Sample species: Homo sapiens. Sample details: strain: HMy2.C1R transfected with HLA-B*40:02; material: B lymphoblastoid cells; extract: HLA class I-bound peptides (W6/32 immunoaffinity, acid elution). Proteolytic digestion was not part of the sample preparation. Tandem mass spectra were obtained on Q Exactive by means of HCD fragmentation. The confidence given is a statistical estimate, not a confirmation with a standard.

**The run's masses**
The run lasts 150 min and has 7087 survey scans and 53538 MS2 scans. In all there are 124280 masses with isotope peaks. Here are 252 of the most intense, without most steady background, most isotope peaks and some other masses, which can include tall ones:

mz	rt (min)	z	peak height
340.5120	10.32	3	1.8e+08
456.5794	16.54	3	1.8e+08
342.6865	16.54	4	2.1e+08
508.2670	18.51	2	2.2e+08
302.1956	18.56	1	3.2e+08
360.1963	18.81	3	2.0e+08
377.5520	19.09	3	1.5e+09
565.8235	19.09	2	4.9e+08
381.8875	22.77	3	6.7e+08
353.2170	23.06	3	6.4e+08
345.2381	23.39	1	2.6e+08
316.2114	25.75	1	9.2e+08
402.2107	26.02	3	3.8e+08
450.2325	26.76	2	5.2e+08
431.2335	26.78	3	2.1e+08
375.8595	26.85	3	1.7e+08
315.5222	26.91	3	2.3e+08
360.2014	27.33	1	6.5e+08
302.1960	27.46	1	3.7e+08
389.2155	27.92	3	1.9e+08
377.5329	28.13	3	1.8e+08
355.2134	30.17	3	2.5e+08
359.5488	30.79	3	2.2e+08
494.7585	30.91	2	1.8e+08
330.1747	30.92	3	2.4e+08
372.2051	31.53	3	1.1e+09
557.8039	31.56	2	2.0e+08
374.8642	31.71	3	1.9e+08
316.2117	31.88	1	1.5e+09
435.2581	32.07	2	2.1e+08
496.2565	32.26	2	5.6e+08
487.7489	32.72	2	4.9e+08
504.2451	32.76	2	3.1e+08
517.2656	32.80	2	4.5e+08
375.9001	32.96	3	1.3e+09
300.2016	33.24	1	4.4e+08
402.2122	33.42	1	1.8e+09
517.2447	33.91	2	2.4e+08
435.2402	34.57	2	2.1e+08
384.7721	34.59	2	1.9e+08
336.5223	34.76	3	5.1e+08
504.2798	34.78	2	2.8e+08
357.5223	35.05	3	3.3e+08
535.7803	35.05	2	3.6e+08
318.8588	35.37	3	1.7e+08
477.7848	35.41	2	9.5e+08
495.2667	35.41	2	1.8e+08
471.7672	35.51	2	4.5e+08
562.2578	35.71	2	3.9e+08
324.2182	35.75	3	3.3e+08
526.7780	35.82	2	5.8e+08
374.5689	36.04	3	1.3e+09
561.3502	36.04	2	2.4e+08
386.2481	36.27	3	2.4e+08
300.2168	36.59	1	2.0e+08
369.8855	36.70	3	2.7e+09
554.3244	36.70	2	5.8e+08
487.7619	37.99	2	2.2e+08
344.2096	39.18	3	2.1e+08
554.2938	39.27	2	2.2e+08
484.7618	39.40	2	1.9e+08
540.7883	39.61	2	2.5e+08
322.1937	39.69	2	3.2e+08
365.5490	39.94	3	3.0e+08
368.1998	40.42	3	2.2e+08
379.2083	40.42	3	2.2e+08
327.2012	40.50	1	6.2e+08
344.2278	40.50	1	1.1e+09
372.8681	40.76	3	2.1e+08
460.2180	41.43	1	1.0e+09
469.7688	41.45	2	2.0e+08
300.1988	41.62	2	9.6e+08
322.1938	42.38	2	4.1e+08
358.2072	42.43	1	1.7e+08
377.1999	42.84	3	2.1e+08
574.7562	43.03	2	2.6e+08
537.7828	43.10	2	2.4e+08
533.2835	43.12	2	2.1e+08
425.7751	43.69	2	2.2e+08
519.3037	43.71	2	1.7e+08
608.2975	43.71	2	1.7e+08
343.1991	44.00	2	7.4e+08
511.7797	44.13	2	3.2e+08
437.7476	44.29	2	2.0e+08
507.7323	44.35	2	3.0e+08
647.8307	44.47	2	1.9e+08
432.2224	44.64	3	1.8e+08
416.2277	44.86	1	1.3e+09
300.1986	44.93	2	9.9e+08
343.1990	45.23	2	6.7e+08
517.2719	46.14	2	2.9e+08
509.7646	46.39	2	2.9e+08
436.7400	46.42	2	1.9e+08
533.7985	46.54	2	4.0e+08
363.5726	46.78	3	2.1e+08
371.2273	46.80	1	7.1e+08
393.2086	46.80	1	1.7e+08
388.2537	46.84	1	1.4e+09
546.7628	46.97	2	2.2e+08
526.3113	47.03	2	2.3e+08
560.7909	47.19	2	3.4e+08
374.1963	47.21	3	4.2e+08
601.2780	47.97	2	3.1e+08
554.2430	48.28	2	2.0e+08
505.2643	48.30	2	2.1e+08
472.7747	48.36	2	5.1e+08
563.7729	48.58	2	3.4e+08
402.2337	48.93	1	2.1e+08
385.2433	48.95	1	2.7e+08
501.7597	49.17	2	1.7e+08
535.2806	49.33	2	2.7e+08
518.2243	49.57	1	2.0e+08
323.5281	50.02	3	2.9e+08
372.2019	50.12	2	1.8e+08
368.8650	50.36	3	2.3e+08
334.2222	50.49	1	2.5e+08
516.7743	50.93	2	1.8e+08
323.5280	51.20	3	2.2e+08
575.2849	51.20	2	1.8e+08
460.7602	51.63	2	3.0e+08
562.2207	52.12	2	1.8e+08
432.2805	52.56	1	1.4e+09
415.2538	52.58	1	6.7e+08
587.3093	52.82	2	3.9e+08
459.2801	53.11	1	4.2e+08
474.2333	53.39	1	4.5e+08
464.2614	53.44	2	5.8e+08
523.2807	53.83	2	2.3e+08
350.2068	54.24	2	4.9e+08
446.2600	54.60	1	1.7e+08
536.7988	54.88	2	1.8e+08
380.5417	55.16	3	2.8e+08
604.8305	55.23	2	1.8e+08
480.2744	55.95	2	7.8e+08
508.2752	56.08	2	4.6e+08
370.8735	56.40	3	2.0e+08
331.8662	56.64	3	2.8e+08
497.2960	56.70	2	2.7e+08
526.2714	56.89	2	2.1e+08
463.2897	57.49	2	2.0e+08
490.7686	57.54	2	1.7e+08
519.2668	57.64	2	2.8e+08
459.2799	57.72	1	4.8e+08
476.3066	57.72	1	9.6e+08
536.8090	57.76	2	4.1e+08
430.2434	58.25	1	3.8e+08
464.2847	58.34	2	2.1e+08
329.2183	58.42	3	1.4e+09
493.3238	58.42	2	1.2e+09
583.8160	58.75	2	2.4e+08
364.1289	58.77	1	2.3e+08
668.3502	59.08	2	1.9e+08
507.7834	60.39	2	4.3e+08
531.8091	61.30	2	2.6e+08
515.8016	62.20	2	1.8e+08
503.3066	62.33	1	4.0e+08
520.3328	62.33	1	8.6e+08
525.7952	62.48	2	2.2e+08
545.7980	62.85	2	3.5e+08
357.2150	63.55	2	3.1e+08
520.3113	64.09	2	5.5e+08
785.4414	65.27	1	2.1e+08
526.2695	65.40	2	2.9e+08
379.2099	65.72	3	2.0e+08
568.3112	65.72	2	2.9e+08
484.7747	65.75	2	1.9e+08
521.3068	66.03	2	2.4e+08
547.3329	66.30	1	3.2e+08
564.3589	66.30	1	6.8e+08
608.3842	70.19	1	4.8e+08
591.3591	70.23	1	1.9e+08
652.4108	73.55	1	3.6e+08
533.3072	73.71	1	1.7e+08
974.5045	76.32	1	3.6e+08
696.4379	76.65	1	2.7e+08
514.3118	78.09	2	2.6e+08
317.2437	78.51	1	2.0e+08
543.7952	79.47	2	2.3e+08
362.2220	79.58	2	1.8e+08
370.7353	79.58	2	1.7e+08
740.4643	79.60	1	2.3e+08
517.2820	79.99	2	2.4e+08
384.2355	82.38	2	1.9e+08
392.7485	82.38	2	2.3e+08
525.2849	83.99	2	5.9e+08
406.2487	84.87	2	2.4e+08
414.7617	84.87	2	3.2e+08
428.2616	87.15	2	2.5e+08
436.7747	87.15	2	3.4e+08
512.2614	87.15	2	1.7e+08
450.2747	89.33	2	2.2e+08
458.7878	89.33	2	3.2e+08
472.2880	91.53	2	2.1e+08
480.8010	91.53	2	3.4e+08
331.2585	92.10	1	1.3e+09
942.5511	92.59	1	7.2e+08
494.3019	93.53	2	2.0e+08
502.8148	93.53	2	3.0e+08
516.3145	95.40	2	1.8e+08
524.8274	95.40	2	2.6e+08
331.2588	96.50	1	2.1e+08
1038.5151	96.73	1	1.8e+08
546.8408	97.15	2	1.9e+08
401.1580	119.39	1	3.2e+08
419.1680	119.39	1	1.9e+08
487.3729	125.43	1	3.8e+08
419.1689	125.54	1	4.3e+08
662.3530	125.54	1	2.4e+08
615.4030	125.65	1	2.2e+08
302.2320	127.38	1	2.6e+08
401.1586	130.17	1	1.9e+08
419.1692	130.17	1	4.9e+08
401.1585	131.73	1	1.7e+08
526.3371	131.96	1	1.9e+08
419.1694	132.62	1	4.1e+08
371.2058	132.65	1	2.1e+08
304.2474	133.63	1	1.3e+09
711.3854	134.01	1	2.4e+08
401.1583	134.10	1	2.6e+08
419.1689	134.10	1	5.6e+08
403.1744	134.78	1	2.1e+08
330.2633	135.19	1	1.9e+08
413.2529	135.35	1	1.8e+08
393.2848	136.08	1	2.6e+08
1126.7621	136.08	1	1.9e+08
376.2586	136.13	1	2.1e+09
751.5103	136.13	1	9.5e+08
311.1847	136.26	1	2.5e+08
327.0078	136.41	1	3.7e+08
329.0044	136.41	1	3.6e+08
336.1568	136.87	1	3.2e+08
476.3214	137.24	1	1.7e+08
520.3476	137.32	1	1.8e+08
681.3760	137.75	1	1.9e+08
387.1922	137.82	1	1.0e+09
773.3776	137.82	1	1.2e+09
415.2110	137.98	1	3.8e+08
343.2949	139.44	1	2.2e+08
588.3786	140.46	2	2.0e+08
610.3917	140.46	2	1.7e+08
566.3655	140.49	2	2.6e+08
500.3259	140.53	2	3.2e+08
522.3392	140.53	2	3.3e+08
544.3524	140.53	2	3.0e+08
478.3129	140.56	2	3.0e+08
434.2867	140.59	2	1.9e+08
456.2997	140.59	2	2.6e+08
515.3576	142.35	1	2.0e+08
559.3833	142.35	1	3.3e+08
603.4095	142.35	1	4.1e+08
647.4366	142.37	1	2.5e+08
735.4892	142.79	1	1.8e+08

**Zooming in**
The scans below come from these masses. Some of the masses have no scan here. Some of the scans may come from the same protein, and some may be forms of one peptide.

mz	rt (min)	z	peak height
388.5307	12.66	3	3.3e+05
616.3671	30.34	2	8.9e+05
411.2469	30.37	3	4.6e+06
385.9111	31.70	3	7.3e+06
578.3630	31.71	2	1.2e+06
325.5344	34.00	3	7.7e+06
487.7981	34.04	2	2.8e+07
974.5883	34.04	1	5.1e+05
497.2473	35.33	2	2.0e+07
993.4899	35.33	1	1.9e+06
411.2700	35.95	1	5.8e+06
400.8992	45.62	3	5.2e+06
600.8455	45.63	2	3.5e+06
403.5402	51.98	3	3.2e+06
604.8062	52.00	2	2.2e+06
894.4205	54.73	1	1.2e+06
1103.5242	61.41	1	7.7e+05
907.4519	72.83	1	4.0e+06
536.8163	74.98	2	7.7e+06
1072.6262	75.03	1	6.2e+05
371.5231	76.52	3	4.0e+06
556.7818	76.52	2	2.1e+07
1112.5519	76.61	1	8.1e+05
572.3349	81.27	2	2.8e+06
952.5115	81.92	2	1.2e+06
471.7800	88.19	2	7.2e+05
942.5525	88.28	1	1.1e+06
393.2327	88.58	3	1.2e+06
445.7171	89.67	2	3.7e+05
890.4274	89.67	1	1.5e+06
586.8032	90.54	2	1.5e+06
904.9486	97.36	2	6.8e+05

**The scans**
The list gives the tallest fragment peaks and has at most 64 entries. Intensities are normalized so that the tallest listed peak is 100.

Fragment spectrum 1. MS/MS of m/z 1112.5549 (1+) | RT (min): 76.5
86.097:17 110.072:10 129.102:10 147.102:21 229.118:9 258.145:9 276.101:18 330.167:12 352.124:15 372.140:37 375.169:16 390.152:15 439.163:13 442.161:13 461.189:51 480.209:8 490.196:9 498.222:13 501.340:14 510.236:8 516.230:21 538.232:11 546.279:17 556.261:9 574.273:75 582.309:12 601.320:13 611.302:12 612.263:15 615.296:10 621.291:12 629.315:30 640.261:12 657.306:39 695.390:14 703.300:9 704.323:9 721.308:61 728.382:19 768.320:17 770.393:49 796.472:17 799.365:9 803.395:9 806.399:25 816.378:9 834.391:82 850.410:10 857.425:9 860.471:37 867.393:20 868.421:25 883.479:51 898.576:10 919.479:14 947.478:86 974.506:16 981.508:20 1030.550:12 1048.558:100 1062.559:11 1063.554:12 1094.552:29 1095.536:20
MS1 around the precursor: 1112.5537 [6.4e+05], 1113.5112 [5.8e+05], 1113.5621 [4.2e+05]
Marked peaks: 860.471 -> y7 | 390.152 -> b3 | 461.189 -> b4 | 574.273 -> b5 | 721.308 -> b6 | 834.391 -> b7 | 947.478 -> b8 | 796.472 -> y7-CH4SO | 556.261 -> b5-H2O | 657.306 -> b6-CH4SO | 703.300 -> b6-H2O | 770.393 -> b7-CH4SO | 816.378 -> b7-H2O | 883.479 -> b8-CH4SO | 546.279 -> a5 | 806.399 -> a7 | 919.479 -> a8 | 1048.558 -> precursor-CH4SO | 1094.552 -> precursor-H2O | 1095.536 -> precursor-NH3 | 86.097 -> imm L/I | 110.072 -> imm H
Candidate sequences:
  HDHALM(+15.99)IIF	99%
Protein: Cytochrome c oxidase subunit 2 (MT-CO2, P00403)

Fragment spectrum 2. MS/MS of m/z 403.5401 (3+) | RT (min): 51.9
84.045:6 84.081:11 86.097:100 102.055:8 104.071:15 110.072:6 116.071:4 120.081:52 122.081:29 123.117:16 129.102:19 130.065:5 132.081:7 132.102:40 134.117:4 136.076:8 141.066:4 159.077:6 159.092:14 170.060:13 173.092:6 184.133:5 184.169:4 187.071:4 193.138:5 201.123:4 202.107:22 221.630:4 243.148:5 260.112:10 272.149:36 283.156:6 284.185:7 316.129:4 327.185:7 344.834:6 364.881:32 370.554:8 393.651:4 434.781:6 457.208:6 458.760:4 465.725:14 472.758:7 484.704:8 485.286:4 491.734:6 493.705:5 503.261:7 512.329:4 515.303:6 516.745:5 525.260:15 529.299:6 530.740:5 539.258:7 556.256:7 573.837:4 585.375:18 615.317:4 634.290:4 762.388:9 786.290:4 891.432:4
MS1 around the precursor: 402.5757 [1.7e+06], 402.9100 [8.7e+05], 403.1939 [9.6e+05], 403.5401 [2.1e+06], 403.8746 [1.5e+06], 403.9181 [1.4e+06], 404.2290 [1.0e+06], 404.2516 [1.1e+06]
Marked peaks: 132.102 -> y1 | 316.129 -> b2 | 465.725 -> b8 2+ | 539.258 -> b9 2+ | 503.261 -> y9-NH3 2+ | 457.208 -> b8-NH3 2+ | 530.740 -> b9-NH3 2+ | 84.045 -> imm E-H2O | 84.081 -> imm K-NH3 | 86.097 -> imm L/I | 102.055 -> imm E | 120.081 -> imm F | 159.092 -> imm W
Candidate sequences:
  WEKSGRGEFL	90%
Protein: THO complex subunit 2 (THOC2, Q8NI27)

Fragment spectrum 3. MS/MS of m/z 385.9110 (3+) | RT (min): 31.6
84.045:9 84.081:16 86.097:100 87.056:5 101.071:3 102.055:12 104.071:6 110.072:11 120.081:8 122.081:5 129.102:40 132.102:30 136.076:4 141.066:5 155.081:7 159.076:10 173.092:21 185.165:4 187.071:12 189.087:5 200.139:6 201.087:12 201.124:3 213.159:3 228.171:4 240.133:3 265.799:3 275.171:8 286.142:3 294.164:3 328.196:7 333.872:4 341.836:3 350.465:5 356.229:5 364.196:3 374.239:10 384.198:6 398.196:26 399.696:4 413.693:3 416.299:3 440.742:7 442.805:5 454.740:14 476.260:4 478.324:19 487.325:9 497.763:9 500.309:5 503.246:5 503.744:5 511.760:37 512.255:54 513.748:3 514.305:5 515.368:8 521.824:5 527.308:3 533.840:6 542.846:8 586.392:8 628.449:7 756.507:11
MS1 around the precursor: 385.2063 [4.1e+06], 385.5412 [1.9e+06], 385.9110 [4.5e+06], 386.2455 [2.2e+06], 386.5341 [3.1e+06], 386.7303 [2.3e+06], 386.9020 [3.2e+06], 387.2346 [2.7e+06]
Marked peaks: 132.102 -> y1 | 416.299 -> y3 | 515.368 -> y4 | 628.449 -> y5 | 756.507 -> y6 | 442.805 -> y7 2+ | 478.324 -> y8 2+ | 542.846 -> y9 2+ | 201.087 -> b2 | 200.139 -> y3-NH3 2+ | 533.840 -> y9-H2O 2+ | 173.092 -> a2 | 328.196 -> int(AKQ) | 84.045 -> imm E-H2O | 84.081 -> imm K-NH3 | 86.097 -> imm L/I | 101.071 -> imm Q | 102.055 -> imm E
Candidate sequences:
  AEAKQIVRKL	99%
Protein: THO complex subunit 2 (THOC2, Q8NI27)

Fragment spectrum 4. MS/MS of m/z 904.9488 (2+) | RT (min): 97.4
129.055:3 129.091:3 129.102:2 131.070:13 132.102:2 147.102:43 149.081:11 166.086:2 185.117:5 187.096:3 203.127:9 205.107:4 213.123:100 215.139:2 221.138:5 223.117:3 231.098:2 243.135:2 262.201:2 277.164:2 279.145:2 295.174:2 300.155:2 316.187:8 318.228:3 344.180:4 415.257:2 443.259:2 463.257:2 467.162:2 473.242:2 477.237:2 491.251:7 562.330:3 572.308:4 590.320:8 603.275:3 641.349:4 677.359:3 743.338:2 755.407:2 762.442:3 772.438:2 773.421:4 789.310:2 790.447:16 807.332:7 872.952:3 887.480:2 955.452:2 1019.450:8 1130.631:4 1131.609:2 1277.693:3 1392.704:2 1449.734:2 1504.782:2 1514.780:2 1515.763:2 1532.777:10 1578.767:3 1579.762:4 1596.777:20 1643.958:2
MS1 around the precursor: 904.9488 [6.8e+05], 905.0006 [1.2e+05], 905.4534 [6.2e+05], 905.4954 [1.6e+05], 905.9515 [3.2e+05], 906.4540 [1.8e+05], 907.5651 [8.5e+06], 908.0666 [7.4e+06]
Marked peaks: 213.123 -> y2 | 1019.450 -> y10 | 443.259 -> b4 | 677.359 -> b6 | 790.447 -> b7 | 1130.631 -> b11 | 1277.693 -> b12 | 1392.704 -> b13 | 1449.734 -> b14 | 1596.777 -> b15 | 955.452 -> y10-CH4SO | 772.438 -> b7-H2O | 773.421 -> b7-NH3 | 1532.777 -> b15-CH4SO | 1578.767 -> b15-H2O | 1579.762 -> b15-NH3 | 872.952 -> precursor-CH4SO 2+ | 467.162 -> int(FDGM(+15.99)) | 603.275 -> int(PSGVFD)
Candidate sequences:
  KNSLSFLPSGVFDGM(+15.99)PP	99%
Protein: Toll-like receptor 7 (TLR7, Q9NYK1)
Probably mixed in: TELFVPSL (1+, m/z 905.50): 132.102 -> y1 | 231.098 -> b2 | 316.187 -> y3 | 344.180 -> b3 | 415.257 -> y4 | 491.251 -> b4 | 590.320 -> b5

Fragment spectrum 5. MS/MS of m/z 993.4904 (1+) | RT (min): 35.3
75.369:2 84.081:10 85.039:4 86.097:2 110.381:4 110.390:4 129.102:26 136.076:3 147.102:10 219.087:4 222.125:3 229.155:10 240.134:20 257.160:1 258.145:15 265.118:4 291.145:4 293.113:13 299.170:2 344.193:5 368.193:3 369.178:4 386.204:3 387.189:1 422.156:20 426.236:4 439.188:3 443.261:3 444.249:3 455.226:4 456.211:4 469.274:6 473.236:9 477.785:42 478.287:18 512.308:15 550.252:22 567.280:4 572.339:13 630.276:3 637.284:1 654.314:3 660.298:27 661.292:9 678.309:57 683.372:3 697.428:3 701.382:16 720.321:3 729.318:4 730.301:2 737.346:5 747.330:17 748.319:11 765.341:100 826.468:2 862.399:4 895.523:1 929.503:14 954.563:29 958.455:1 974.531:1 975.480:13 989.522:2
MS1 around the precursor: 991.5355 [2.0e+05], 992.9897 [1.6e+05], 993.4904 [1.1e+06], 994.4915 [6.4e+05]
Marked peaks: 229.155 -> y2 | 444.249 -> y4 | 572.339 -> y5 | 701.382 -> y6 | 293.113 -> b2 | 422.156 -> b3 | 550.252 -> b4 | 678.309 -> b5 | 765.341 -> b6 | 862.399 -> b7 | 426.236 -> y4-H2O | 683.372 -> y6-H2O | 660.298 -> b5-H2O | 747.330 -> b6-H2O | 748.319 -> b6-NH3 | 265.118 -> a2 | 737.346 -> a6 | 975.480 -> precursor-H2O | 240.134 -> int(EK-H2O) | 257.160 -> int(KQ) | 258.145 -> int(EK) | 344.193 -> int(KQS) | 368.193 -> int(EKQ-H2O) | 369.178 -> int(EEK-H2O) | 386.204 -> int(EKQ) | 387.189 -> int(EEK) | 473.236 -> int(EKQS) | 84.081 -> imm K-NH3 | 86.097 -> imm L/I | 136.076 -> imm Y
Candidate sequences:
  YEEKQSPL	99%
Protein: COMM domain-containing protein 4 (COMMD4, Q9H0A8)

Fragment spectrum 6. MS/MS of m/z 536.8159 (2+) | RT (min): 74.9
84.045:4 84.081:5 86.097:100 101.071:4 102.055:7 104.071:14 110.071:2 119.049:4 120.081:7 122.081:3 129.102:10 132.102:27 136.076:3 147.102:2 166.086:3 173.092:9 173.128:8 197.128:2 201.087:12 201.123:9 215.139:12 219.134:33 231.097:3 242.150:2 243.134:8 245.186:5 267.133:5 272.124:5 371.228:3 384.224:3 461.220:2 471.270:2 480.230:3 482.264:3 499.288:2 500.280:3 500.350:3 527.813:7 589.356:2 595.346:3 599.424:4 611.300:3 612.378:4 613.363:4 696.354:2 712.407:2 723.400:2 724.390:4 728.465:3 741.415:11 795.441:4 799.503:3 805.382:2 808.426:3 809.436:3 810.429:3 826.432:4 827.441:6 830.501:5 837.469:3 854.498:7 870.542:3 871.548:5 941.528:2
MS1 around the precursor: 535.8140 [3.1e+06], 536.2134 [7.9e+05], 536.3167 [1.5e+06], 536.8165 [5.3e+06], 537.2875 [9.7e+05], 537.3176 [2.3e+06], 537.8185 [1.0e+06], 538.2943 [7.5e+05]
Marked peaks: 132.102 -> y1 | 219.134 -> y2 | 830.501 -> y7 | 243.134 -> b2 | 371.228 -> b3 | 500.280 -> b4 | 613.363 -> b5 | 741.415 -> b6 | 854.498 -> b7 | 941.528 -> b8 | 471.270 -> b8 2+ | 201.123 -> y2-H2O | 482.264 -> b4-H2O | 595.346 -> b5-H2O | 723.400 -> b6-H2O | 724.390 -> b6-NH3 | 837.469 -> b7-NH3 | 215.139 -> a2 | 527.813 -> precursor-H2O 2+ | 242.150 -> int(LQ) | 499.288 -> int(KELQ) | 84.045 -> imm E-H2O | 84.081 -> imm K-NH3 | 86.097 -> imm L/I | 101.071 -> imm Q | 102.055 -> imm E
Candidate sequences:
  LEKELQISL	90%
Probably mixed in: AEAAEVILRV (2+, m/z 535.82): 201.087 -> b2 | 272.124 -> b3 | 599.424 -> y5 | 728.465 -> y6 | 799.503 -> y7 | 870.542 -> y8

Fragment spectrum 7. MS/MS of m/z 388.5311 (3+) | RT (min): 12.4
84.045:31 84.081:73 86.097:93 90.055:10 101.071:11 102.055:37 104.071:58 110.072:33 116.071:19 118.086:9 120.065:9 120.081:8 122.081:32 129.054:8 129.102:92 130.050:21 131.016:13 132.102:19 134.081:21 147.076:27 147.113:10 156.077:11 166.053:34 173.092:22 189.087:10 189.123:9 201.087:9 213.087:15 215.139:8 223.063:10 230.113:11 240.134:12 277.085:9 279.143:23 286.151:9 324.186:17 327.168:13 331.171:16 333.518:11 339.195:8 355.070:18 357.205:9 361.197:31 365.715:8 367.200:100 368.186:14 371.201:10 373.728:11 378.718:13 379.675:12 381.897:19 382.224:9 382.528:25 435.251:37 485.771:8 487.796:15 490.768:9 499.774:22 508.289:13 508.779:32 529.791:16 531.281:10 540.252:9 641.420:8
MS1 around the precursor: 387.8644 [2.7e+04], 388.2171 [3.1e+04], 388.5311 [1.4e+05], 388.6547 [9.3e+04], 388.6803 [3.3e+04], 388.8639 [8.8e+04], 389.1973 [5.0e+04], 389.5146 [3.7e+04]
Marked peaks: 166.053 -> y1 | 286.151 -> b2 | 279.143 -> b4 2+ | 371.201 -> b6 2+ | 435.251 -> b7 2+ | 499.774 -> b8 2+ | 277.085 -> y2-H2O | 540.252 -> b4-NH3 | 327.168 -> b5-NH3 2+ | 490.768 -> b8-H2O 2+ | 367.200 -> precursor-CH4SO 3+ | 382.528 -> precursor-H2O 3+ | 84.045 -> imm E-H2O | 84.081 -> imm K-NH3 | 86.097 -> imm L/I | 102.055 -> imm E
Candidate sequences:
  RERDIAKEM(+15.99)	99%
Protein: THO complex subunit 2 (THOC2, Q8NI27)

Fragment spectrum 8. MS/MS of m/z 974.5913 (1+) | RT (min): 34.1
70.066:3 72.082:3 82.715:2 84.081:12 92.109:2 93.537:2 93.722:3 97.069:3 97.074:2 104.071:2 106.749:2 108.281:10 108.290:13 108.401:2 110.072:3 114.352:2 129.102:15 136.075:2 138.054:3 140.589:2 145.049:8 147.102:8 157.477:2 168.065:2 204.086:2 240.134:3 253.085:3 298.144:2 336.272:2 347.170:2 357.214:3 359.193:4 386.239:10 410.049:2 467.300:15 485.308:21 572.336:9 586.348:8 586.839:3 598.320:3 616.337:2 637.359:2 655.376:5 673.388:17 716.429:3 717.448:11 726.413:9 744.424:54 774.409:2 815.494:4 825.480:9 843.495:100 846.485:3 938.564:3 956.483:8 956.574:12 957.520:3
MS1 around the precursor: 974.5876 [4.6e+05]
Marked peaks: 717.448 -> y7 | 846.485 -> y8 | 386.239 -> b3 | 485.308 -> b4 | 572.336 -> b5 | 673.388 -> b6 | 744.424 -> b7 | 843.495 -> b8 | 467.300 -> b4-H2O | 655.376 -> b6-H2O | 726.413 -> b7-H2O | 825.480 -> b8-H2O | 716.429 -> a7 | 815.494 -> a8 | 956.574 -> precursor-H2O | 357.214 -> int(EKV) | 359.193 -> int(VSTA) | 72.082 -> imm V | 84.081 -> imm K-NH3
Candidate sequences:
  KEKVSTAVL	99%
Protein: 26S proteasome non-ATPase regulatory subunit 1 (PSMD1, Q99460)

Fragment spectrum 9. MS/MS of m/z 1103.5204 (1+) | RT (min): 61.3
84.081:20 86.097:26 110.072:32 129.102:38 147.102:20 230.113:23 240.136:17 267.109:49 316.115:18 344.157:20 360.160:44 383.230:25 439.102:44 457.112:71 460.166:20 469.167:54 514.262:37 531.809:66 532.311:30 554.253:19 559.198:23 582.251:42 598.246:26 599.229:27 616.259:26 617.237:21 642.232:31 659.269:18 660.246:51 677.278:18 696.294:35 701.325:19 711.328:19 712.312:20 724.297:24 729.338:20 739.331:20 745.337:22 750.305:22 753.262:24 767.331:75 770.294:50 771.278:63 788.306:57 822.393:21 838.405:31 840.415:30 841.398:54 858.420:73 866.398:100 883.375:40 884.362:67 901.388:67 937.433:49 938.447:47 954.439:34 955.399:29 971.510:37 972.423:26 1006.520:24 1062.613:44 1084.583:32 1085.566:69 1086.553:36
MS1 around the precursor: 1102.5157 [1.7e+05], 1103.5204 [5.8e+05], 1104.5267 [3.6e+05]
Marked peaks: 316.115 -> b3 | 559.198 -> b5 | 660.246 -> b6 | 788.306 -> b7 | 901.388 -> b8 | 972.423 -> b9 | 642.232 -> b6-H2O | 770.294 -> b7-H2O | 771.278 -> b7-NH3 | 883.375 -> b8-H2O | 884.362 -> b8-NH3 | 955.399 -> b9-NH3 | 344.157 -> int(NTQ) | 460.166 -> int(DENT) | 86.097 -> imm L/I
Candidate sequences:
  AEDENTQIAL	99%
Protein: Cytosolic Fe-S cluster assembly factor NUBP1 (NUBP1, P53384)

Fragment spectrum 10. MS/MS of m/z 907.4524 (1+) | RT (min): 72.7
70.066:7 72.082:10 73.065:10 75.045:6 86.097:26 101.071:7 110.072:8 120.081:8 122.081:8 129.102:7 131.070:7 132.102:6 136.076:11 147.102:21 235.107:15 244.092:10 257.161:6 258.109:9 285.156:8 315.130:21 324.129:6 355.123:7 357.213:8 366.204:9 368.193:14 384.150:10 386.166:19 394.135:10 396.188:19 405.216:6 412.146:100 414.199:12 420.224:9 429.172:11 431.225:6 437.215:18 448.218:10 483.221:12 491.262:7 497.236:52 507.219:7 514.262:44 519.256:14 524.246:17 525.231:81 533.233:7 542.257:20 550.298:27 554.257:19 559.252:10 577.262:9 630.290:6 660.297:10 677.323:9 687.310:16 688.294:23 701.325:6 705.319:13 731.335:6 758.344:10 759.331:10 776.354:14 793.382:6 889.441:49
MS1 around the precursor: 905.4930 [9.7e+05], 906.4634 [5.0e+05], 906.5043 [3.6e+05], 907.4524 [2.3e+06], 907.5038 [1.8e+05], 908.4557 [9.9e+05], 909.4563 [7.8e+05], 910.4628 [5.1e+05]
Marked peaks: 132.102 -> y1 | 366.204 -> y3 | 258.109 -> b2 | 315.130 -> b3 | 429.172 -> b5 | 542.257 -> b6 | 705.319 -> b7 | 776.354 -> b8 | 355.123 -> b4-NH3 | 412.146 -> b5-NH3 | 524.246 -> b6-H2O | 525.231 -> b6-NH3 | 687.310 -> b7-H2O | 688.294 -> b7-NH3 | 758.344 -> b8-H2O | 759.331 -> b8-NH3 | 101.071 -> a1 | 514.262 -> a6 | 677.323 -> a7 | 889.441 -> precursor-H2O | 235.107 -> int(YA) | 244.092 -> int(EGG) | 285.156 -> int(GGGL) | 405.216 -> int(GLYA) | 86.097 -> imm L/I | 136.076 -> imm Y
Candidate sequences:
  QEGGGLYAL	99%
Protein: 26S proteasome non-ATPase regulatory subunit 1 (PSMD1, Q99460)

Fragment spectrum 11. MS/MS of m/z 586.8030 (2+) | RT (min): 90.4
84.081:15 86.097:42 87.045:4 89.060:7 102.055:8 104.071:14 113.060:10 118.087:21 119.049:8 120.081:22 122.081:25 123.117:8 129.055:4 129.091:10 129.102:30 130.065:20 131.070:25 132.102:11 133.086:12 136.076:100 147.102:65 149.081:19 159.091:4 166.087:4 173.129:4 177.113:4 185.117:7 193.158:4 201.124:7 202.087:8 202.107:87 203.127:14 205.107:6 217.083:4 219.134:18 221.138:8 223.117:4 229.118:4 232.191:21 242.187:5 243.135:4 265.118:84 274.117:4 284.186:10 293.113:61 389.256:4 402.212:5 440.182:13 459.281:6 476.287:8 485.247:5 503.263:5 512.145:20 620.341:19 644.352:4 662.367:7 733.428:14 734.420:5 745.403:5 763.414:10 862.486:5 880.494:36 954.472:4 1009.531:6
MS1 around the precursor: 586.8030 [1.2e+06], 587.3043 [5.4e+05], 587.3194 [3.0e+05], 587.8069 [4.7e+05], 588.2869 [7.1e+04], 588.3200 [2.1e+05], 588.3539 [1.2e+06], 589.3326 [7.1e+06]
Marked peaks: 118.087 -> y1 | 219.134 -> y2 | 620.341 -> y5 | 733.428 -> y6 | 880.494 -> y7 | 1009.531 -> y8 | 293.113 -> b2 | 440.182 -> b3 | 954.472 -> b7 | 201.124 -> y2-H2O | 862.486 -> y7-H2O | 265.118 -> a2 | 242.187 -> int(LK) | 274.117 -> int(SW) | 389.256 -> int(FLK) | 402.212 -> int(KSW) | 476.287 -> int(FLKS) | 503.263 -> int(KSWT) | 84.081 -> imm K-NH3 | 86.097 -> imm L/I | 102.055 -> imm E | 120.081 -> imm F | 136.076 -> imm Y | 159.091 -> imm W
Candidate sequences:
  YEFLKSWTV	99%
Protein: Serine/threonine-protein kinase 4 (STK4, Q13043)

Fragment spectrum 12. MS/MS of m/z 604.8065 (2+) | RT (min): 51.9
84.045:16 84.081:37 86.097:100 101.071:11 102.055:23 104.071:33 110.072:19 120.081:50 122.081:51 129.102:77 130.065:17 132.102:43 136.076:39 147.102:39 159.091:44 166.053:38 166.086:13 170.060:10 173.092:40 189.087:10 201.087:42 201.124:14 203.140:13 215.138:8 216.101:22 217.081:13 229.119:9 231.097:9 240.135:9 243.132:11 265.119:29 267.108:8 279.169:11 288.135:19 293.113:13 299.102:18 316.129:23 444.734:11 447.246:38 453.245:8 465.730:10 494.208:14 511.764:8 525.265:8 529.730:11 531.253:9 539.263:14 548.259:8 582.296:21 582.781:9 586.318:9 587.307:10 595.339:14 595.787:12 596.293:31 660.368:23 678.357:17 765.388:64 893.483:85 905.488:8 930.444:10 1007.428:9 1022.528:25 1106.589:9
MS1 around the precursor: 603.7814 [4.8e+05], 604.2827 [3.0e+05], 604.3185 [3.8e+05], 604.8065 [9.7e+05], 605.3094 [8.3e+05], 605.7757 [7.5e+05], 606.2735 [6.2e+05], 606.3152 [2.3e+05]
The same neutral mass as scan 2, at another charge and at about the same time. The peaks in common include that scan's b2, b8 2+, b9 2+ and y1.
Marked peaks: 132.102 -> y1 | 279.169 -> y2 | 678.357 -> y6 | 765.388 -> y7 | 893.483 -> y8 | 447.246 -> y8 2+ | 1022.528 -> y9 | 511.764 -> y9 2+ | 316.129 -> b2 | 531.253 -> b4 | 930.444 -> b8 | 465.730 -> b8 2+ | 539.263 -> b9 2+ | 288.135 -> a2 | 596.293 -> precursor-NH3 2+ | 84.045 -> imm E-H2O | 84.081 -> imm K-NH3 | 86.097 -> imm L/I | 102.055 -> imm E | 120.081 -> imm F | 159.091 -> imm W
Candidate sequences:
  WEKSGRGEFL	99%
Protein: THO complex subunit 2 (THOC2, Q8NI27)

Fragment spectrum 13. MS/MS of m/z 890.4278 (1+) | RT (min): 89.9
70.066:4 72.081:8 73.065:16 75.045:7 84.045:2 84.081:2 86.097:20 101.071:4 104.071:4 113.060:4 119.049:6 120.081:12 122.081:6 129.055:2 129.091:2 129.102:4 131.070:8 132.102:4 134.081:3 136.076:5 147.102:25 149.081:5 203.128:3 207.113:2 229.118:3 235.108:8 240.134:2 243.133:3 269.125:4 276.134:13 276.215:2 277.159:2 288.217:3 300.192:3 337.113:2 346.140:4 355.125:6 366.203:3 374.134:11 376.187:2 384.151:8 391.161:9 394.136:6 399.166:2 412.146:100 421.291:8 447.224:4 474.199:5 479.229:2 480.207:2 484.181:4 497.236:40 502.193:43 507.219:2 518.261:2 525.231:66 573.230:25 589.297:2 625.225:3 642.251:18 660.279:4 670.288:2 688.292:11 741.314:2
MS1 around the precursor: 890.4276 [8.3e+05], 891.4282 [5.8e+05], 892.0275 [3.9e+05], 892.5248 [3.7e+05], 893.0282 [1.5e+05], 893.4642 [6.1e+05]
Against scan 10, the neutral mass is about 17.02 Da lighter. Recurring here: that scan's y1 and y3. Moved by the same mass: that scan's b5 to 412.146, b6 to 525.231, b7 to 688.292.
Marked peaks: 132.102 -> y1 | 366.203 -> y3 | 355.125 -> b4 | 412.146 -> b5 | 525.231 -> b6 | 688.292 -> b7 | 337.113 -> b4-H2O | 394.136 -> b5-H2O | 507.219 -> b6-H2O | 670.288 -> b7-H2O | 741.314 -> b8-H2O | 84.045 -> a1 | 384.151 -> a5 | 497.236 -> a6 | 86.097 -> imm L/I | 101.071 -> imm Q | 136.076 -> imm Y
Candidate sequences:
  (-17.03)-QEGGGLYAL	99%
Protein: 26S proteasome non-ATPase regulatory subunit 1 (PSMD1, Q99460)

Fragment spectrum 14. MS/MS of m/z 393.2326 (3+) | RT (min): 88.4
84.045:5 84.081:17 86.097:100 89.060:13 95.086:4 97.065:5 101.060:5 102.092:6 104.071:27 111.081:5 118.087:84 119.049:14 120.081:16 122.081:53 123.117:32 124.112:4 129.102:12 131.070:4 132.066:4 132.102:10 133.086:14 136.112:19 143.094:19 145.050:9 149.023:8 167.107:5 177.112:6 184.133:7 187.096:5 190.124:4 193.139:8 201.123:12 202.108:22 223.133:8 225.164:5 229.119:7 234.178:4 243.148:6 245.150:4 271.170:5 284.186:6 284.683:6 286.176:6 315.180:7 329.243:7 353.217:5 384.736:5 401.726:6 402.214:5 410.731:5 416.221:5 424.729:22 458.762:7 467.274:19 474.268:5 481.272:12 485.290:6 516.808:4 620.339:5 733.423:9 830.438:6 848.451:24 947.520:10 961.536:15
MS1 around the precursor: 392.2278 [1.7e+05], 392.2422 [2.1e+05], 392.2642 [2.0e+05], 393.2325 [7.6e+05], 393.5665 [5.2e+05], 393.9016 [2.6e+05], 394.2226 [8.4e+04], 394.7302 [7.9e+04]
Marked peaks: 118.087 -> y1 | 620.339 -> b5 | 733.423 -> b6 | 848.451 -> b7 | 424.729 -> b7 2+ | 961.536 -> b8 | 481.272 -> b8 2+ | 830.438 -> b7-H2O | 416.221 -> b7-NH3 2+ | 84.045 -> imm E-H2O | 84.081 -> imm K-NH3 | 86.097 -> imm L/I | 120.081 -> imm F
Candidate sequences:
  KEKSFLDLVV	99%
Protein: CASP8 and FADD-like apoptosis regulator (CFLAR, O15519)

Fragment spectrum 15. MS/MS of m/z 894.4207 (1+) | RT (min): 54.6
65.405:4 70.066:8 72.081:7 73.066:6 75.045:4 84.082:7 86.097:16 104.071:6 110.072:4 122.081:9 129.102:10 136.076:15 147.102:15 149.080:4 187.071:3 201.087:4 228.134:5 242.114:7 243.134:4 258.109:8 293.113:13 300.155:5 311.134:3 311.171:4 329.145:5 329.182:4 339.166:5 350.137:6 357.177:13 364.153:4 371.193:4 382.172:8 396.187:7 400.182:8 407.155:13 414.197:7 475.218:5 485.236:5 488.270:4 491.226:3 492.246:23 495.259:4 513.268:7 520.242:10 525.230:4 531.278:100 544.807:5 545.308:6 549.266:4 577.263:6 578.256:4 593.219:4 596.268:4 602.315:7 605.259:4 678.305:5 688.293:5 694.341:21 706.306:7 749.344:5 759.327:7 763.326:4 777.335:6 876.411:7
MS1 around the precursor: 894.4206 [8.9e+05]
Marked peaks: 488.270 -> y5 | 602.315 -> y7 | 293.113 -> b2 | 350.137 -> b3 | 407.155 -> b4 | 520.242 -> b5 | 577.263 -> b6 | 706.306 -> b7 | 777.335 -> b8 | 300.155 -> y3-H2O | 357.177 -> y4-H2O | 688.293 -> b7-H2O | 759.327 -> b8-H2O | 492.246 -> a5 | 549.266 -> a6 | 749.344 -> a8 | 876.411 -> precursor-H2O | 228.134 -> int(GGI) | 258.109 -> int(GEA) | 371.193 -> int(IGEA) | 72.081 -> imm V | 86.097 -> imm L/I | 136.076 -> imm Y
Candidate sequences:
  YEGGIGEAV	99%
Protein: Transketolase (TKT, P29401)

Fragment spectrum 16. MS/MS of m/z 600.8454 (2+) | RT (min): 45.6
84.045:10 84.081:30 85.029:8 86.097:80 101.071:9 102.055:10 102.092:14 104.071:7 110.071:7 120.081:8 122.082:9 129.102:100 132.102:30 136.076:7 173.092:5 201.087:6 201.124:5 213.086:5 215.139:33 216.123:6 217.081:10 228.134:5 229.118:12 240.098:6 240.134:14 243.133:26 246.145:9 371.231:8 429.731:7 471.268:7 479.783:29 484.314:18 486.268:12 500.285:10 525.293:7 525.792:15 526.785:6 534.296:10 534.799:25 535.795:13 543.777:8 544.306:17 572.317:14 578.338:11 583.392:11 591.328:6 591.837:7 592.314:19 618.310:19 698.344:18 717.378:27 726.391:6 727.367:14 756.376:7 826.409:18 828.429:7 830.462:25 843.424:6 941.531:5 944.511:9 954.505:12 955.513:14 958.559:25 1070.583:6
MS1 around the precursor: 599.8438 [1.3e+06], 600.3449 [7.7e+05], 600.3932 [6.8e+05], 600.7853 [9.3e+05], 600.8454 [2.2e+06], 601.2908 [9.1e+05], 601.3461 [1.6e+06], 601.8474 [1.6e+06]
Marked peaks: 132.102 -> y1 | 246.145 -> y2 | 618.310 -> y5 | 717.378 -> y6 | 830.462 -> y7 | 958.559 -> y8 | 479.783 -> y8 2+ | 544.306 -> y9 2+ | 243.133 -> b2 | 371.231 -> b3 | 484.314 -> b4 | 228.134 -> y2-H2O | 229.118 -> y2-NH3 | 941.531 -> y8-NH3 | 471.268 -> y8-NH3 2+ | 1070.583 -> y9-NH3 | 535.795 -> y9-NH3 2+ | 526.785 -> b9-NH3 2+ | 215.139 -> a2 | 591.837 -> precursor-H2O 2+ | 84.045 -> imm E-H2O | 84.081 -> imm K-NH3 | 86.097 -> imm L/I | 102.055 -> imm E
Candidate sequences:
  LEKLVKEDNL	99%
Protein: 26S proteasome non-ATPase regulatory subunit 1 (PSMD1, Q99460)

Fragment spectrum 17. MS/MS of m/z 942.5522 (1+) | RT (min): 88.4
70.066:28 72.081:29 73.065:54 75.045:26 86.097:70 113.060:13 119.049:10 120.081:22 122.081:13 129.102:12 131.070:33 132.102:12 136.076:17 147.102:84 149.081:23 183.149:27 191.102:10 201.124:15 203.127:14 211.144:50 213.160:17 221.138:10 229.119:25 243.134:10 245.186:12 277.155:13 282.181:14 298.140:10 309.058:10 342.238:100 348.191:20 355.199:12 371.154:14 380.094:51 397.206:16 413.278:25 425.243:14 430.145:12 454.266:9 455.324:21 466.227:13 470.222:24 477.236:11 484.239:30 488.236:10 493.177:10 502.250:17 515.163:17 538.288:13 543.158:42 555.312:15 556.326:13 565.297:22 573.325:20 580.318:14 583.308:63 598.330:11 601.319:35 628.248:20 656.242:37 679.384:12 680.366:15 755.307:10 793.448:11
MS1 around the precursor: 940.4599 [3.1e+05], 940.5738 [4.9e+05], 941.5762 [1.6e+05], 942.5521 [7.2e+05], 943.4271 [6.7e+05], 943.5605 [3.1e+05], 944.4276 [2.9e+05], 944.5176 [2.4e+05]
Marked peaks: 132.102 -> y1 | 245.186 -> y2 | 342.238 -> y3 | 455.324 -> y4 | 229.119 -> b2 | 488.236 -> b5 | 601.319 -> b6 | 470.222 -> b5-H2O | 583.308 -> b6-H2O | 680.366 -> b7-H2O | 793.448 -> b8-H2O | 201.124 -> a2 | 573.325 -> a6 | 70.066 -> imm P | 72.081 -> imm V | 86.097 -> imm L/I
Candidate sequences:
  VETGTLPIL	99%
Protein: E3 ubiquitin-protein ligase RNF6 (RNF6, Q9Y252)

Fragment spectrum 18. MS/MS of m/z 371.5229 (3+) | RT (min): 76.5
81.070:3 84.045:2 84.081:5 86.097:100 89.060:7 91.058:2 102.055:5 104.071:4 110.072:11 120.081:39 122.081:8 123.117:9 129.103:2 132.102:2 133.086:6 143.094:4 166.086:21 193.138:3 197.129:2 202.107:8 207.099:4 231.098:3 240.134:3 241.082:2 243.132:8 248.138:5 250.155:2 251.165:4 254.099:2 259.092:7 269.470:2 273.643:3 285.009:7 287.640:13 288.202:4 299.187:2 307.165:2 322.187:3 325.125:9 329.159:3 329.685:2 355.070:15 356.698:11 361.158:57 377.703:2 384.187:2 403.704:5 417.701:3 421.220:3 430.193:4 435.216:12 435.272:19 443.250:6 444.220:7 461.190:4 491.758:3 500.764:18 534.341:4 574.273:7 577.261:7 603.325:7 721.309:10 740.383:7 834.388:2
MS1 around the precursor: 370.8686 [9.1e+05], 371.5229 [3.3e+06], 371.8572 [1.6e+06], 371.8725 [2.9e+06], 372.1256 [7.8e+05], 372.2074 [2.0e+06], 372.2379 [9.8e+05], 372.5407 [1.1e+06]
The same neutral mass as scan 1, in a different charge state and at about the same time. The peaks in common include scan 1's b4, b5, b6 and b7.
Marked peaks: 166.086 -> y1 | 461.190 -> b4 | 231.098 -> b4 2+ | 574.273 -> b5 | 287.640 -> b5 2+ | 721.309 -> b6 | 361.158 -> b6 2+ | 834.388 -> b7 | 417.701 -> b7 2+ | 322.187 -> int(HAL) | 86.097 -> imm L/I | 110.072 -> imm H | 120.081 -> imm F
Candidate sequences:
  HDHALM(+15.99)IIF	99%
Protein: Cytochrome c oxidase subunit 2 (MT-CO2, P00403)

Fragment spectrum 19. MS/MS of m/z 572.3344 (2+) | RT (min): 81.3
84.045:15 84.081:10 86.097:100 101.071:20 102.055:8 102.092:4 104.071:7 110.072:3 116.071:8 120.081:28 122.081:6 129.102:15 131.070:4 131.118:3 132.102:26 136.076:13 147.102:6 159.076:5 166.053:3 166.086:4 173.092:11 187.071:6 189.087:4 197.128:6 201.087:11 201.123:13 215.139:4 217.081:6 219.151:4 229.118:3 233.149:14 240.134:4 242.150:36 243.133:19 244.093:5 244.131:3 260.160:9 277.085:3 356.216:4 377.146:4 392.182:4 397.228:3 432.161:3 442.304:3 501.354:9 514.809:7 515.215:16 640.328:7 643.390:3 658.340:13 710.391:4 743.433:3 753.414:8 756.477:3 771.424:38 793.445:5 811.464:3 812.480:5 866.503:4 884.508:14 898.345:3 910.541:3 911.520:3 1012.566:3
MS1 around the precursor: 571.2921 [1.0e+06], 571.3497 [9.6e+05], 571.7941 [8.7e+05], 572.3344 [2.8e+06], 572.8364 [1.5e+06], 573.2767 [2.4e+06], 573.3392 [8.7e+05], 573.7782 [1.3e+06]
Marked peaks: 132.102 -> y1 | 260.160 -> y2 | 201.087 -> b2 | 658.340 -> b6 | 771.424 -> b7 | 884.508 -> b8 | 1012.566 -> b9 | 242.150 -> y2-H2O | 243.133 -> y2-NH3 | 356.216 -> y3-NH3 | 640.328 -> b6-H2O | 753.414 -> b7-H2O | 866.503 -> b8-H2O | 173.092 -> a2 | 743.433 -> a7 | 201.123 -> int(SI) | 442.304 -> int(KSII) | 84.045 -> imm E-H2O | 84.081 -> imm K-NH3 | 86.097 -> imm L/I | 101.071 -> imm Q | 102.055 -> imm E
Candidate sequences:
  AEEKSIILQL	99%
Protein: Mitogen-activated protein kinase kinase kinase 4 (MAP3K4, Q9Y6R4)

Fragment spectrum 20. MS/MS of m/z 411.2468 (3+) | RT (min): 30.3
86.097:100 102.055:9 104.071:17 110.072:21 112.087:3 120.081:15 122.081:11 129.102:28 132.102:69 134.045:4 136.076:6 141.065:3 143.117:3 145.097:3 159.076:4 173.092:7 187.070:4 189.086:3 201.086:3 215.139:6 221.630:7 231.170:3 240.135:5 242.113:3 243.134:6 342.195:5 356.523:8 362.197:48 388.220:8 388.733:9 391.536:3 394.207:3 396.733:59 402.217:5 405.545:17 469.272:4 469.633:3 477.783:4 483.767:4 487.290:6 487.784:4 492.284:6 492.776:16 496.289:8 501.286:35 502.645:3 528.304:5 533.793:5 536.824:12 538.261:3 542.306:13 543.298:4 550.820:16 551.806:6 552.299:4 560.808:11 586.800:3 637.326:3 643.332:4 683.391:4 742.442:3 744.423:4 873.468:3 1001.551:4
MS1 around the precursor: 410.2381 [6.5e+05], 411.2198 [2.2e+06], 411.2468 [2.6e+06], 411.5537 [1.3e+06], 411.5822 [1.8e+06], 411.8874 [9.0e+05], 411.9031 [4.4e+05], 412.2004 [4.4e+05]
Marked peaks: 132.102 -> y1 | 231.170 -> y2 | 742.442 -> b6 | 1001.551 -> b9 | 501.286 -> b9 2+ | 550.820 -> b10 2+ | 240.135 -> b2-H2O | 492.284 -> b9-H2O 2+ | 492.776 -> b9-NH3 2+ | 542.306 -> b10-NH3 2+ | 86.097 -> imm L/I | 102.055 -> imm E
Candidate sequences:
  KEKEKVSTAVL	90%
Protein: 26S proteasome non-ATPase regulatory subunit 1 (PSMD1, Q99460)

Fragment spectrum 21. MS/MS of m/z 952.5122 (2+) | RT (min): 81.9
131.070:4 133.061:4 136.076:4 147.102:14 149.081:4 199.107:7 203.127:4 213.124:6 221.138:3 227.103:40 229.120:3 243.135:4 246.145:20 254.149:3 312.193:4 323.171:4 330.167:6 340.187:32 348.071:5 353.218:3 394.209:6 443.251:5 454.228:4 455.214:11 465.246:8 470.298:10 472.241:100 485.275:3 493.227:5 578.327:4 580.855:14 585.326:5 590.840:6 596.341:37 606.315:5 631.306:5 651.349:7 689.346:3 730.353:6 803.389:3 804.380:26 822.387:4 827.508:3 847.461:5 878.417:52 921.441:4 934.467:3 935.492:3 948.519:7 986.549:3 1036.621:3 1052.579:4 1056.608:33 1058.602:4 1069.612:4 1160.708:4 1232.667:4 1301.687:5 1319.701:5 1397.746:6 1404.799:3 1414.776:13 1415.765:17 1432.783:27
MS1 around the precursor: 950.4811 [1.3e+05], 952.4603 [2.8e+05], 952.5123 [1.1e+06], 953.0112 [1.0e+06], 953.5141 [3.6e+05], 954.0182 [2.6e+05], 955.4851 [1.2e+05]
Marked peaks: 133.061 -> y1 | 246.145 -> y2 | 472.241 -> y4 | 585.326 -> y5 | 485.275 -> b5 | 827.508 -> b8 | 1069.612 -> b10 | 1232.667 -> b11 | 1319.701 -> b12 | 1432.783 -> b13 | 229.120 -> y2-NH3 | 454.228 -> y4-H2O | 455.214 -> y4-NH3 | 596.341 -> b6-NH3 | 1052.579 -> b10-NH3 | 1301.687 -> b12-H2O | 651.349 -> b12-H2O 2+ | 1414.776 -> b13-H2O | 1415.765 -> b13-NH3 | 199.107 -> int(PE-CO) | 227.103 -> int(PE) | 243.135 -> int(EI) | 340.187 -> int(IPE) | 136.076 -> imm Y
Candidate sequences:
  VSANLKTLNQYSIPEIN	99%
Protein: Carbohydrate sulfotransferase 11 (CHST11, Q9NPF2)

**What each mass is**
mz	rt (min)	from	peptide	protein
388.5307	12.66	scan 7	RERDIAKEM(+15.99)	THOC2
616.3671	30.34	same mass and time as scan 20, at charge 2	KEKEKVSTAVL	PSMD1
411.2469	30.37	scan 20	KEKEKVSTAVL	PSMD1
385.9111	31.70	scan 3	AEAKQIVRKL	THOC2
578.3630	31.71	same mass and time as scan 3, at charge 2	AEAKQIVRKL	THOC2
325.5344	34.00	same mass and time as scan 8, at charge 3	KEKVSTAVL	PSMD1
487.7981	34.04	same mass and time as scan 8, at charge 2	KEKVSTAVL	PSMD1
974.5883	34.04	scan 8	KEKVSTAVL	PSMD1
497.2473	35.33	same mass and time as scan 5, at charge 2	YEEKQSPL	COMMD4
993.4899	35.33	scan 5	YEEKQSPL	COMMD4
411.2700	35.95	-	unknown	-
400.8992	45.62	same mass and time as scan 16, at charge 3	LEKLVKEDNL	PSMD1
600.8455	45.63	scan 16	LEKLVKEDNL	PSMD1
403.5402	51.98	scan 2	WEKSGRGEFL	THOC2
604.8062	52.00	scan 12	WEKSGRGEFL	THOC2
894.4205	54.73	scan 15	YEGGIGEAV	TKT
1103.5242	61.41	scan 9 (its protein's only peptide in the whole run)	AEDENTQIAL	NUBP1 (rests on one peptide)
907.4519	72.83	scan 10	QEGGGLYAL	PSMD1
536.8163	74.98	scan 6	LEKELQISL	-
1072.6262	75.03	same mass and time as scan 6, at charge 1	LEKELQISL	-
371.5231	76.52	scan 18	HDHALM(+15.99)IIF	MT-CO2
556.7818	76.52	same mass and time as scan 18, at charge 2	HDHALM(+15.99)IIF	MT-CO2
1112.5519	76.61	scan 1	HDHALM(+15.99)IIF	MT-CO2
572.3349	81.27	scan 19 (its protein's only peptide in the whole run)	AEEKSIILQL	MAP3K4 (rests on one peptide)
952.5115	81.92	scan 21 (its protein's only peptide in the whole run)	VSANLKTLNQYSIPEIN	CHST11 (rests on one peptide)
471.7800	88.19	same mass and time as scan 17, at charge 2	VETGTLPIL	RNF6
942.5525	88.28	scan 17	VETGTLPIL	RNF6
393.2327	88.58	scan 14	KEKSFLDLVV	CFLAR
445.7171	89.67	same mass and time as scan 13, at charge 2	(-17.03)-QEGGGLYAL	PSMD1
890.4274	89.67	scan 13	(-17.03)-QEGGGLYAL	PSMD1
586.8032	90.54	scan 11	YEFLKSWTV	STK4
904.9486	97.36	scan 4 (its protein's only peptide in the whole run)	KNSLSFLPSGVFDGM(+15.99)PP	TLR7 (rests on one peptide)

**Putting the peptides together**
- Scans 2, 3, 7 and 12: 3 peptides of THO complex subunit 2 (THOC2, Q8NI27). These scans cover residues 16-25, 304-313 and 1365-1373 of its 1593 residues.
- Scans 8, 10, 13, 16 and 20: 4 peptides of 26S proteasome non-ATPase regulatory subunit 1 (PSMD1, Q99460). These scans cover residues 233-242, 438-446 and 823-833 of its 953 residues.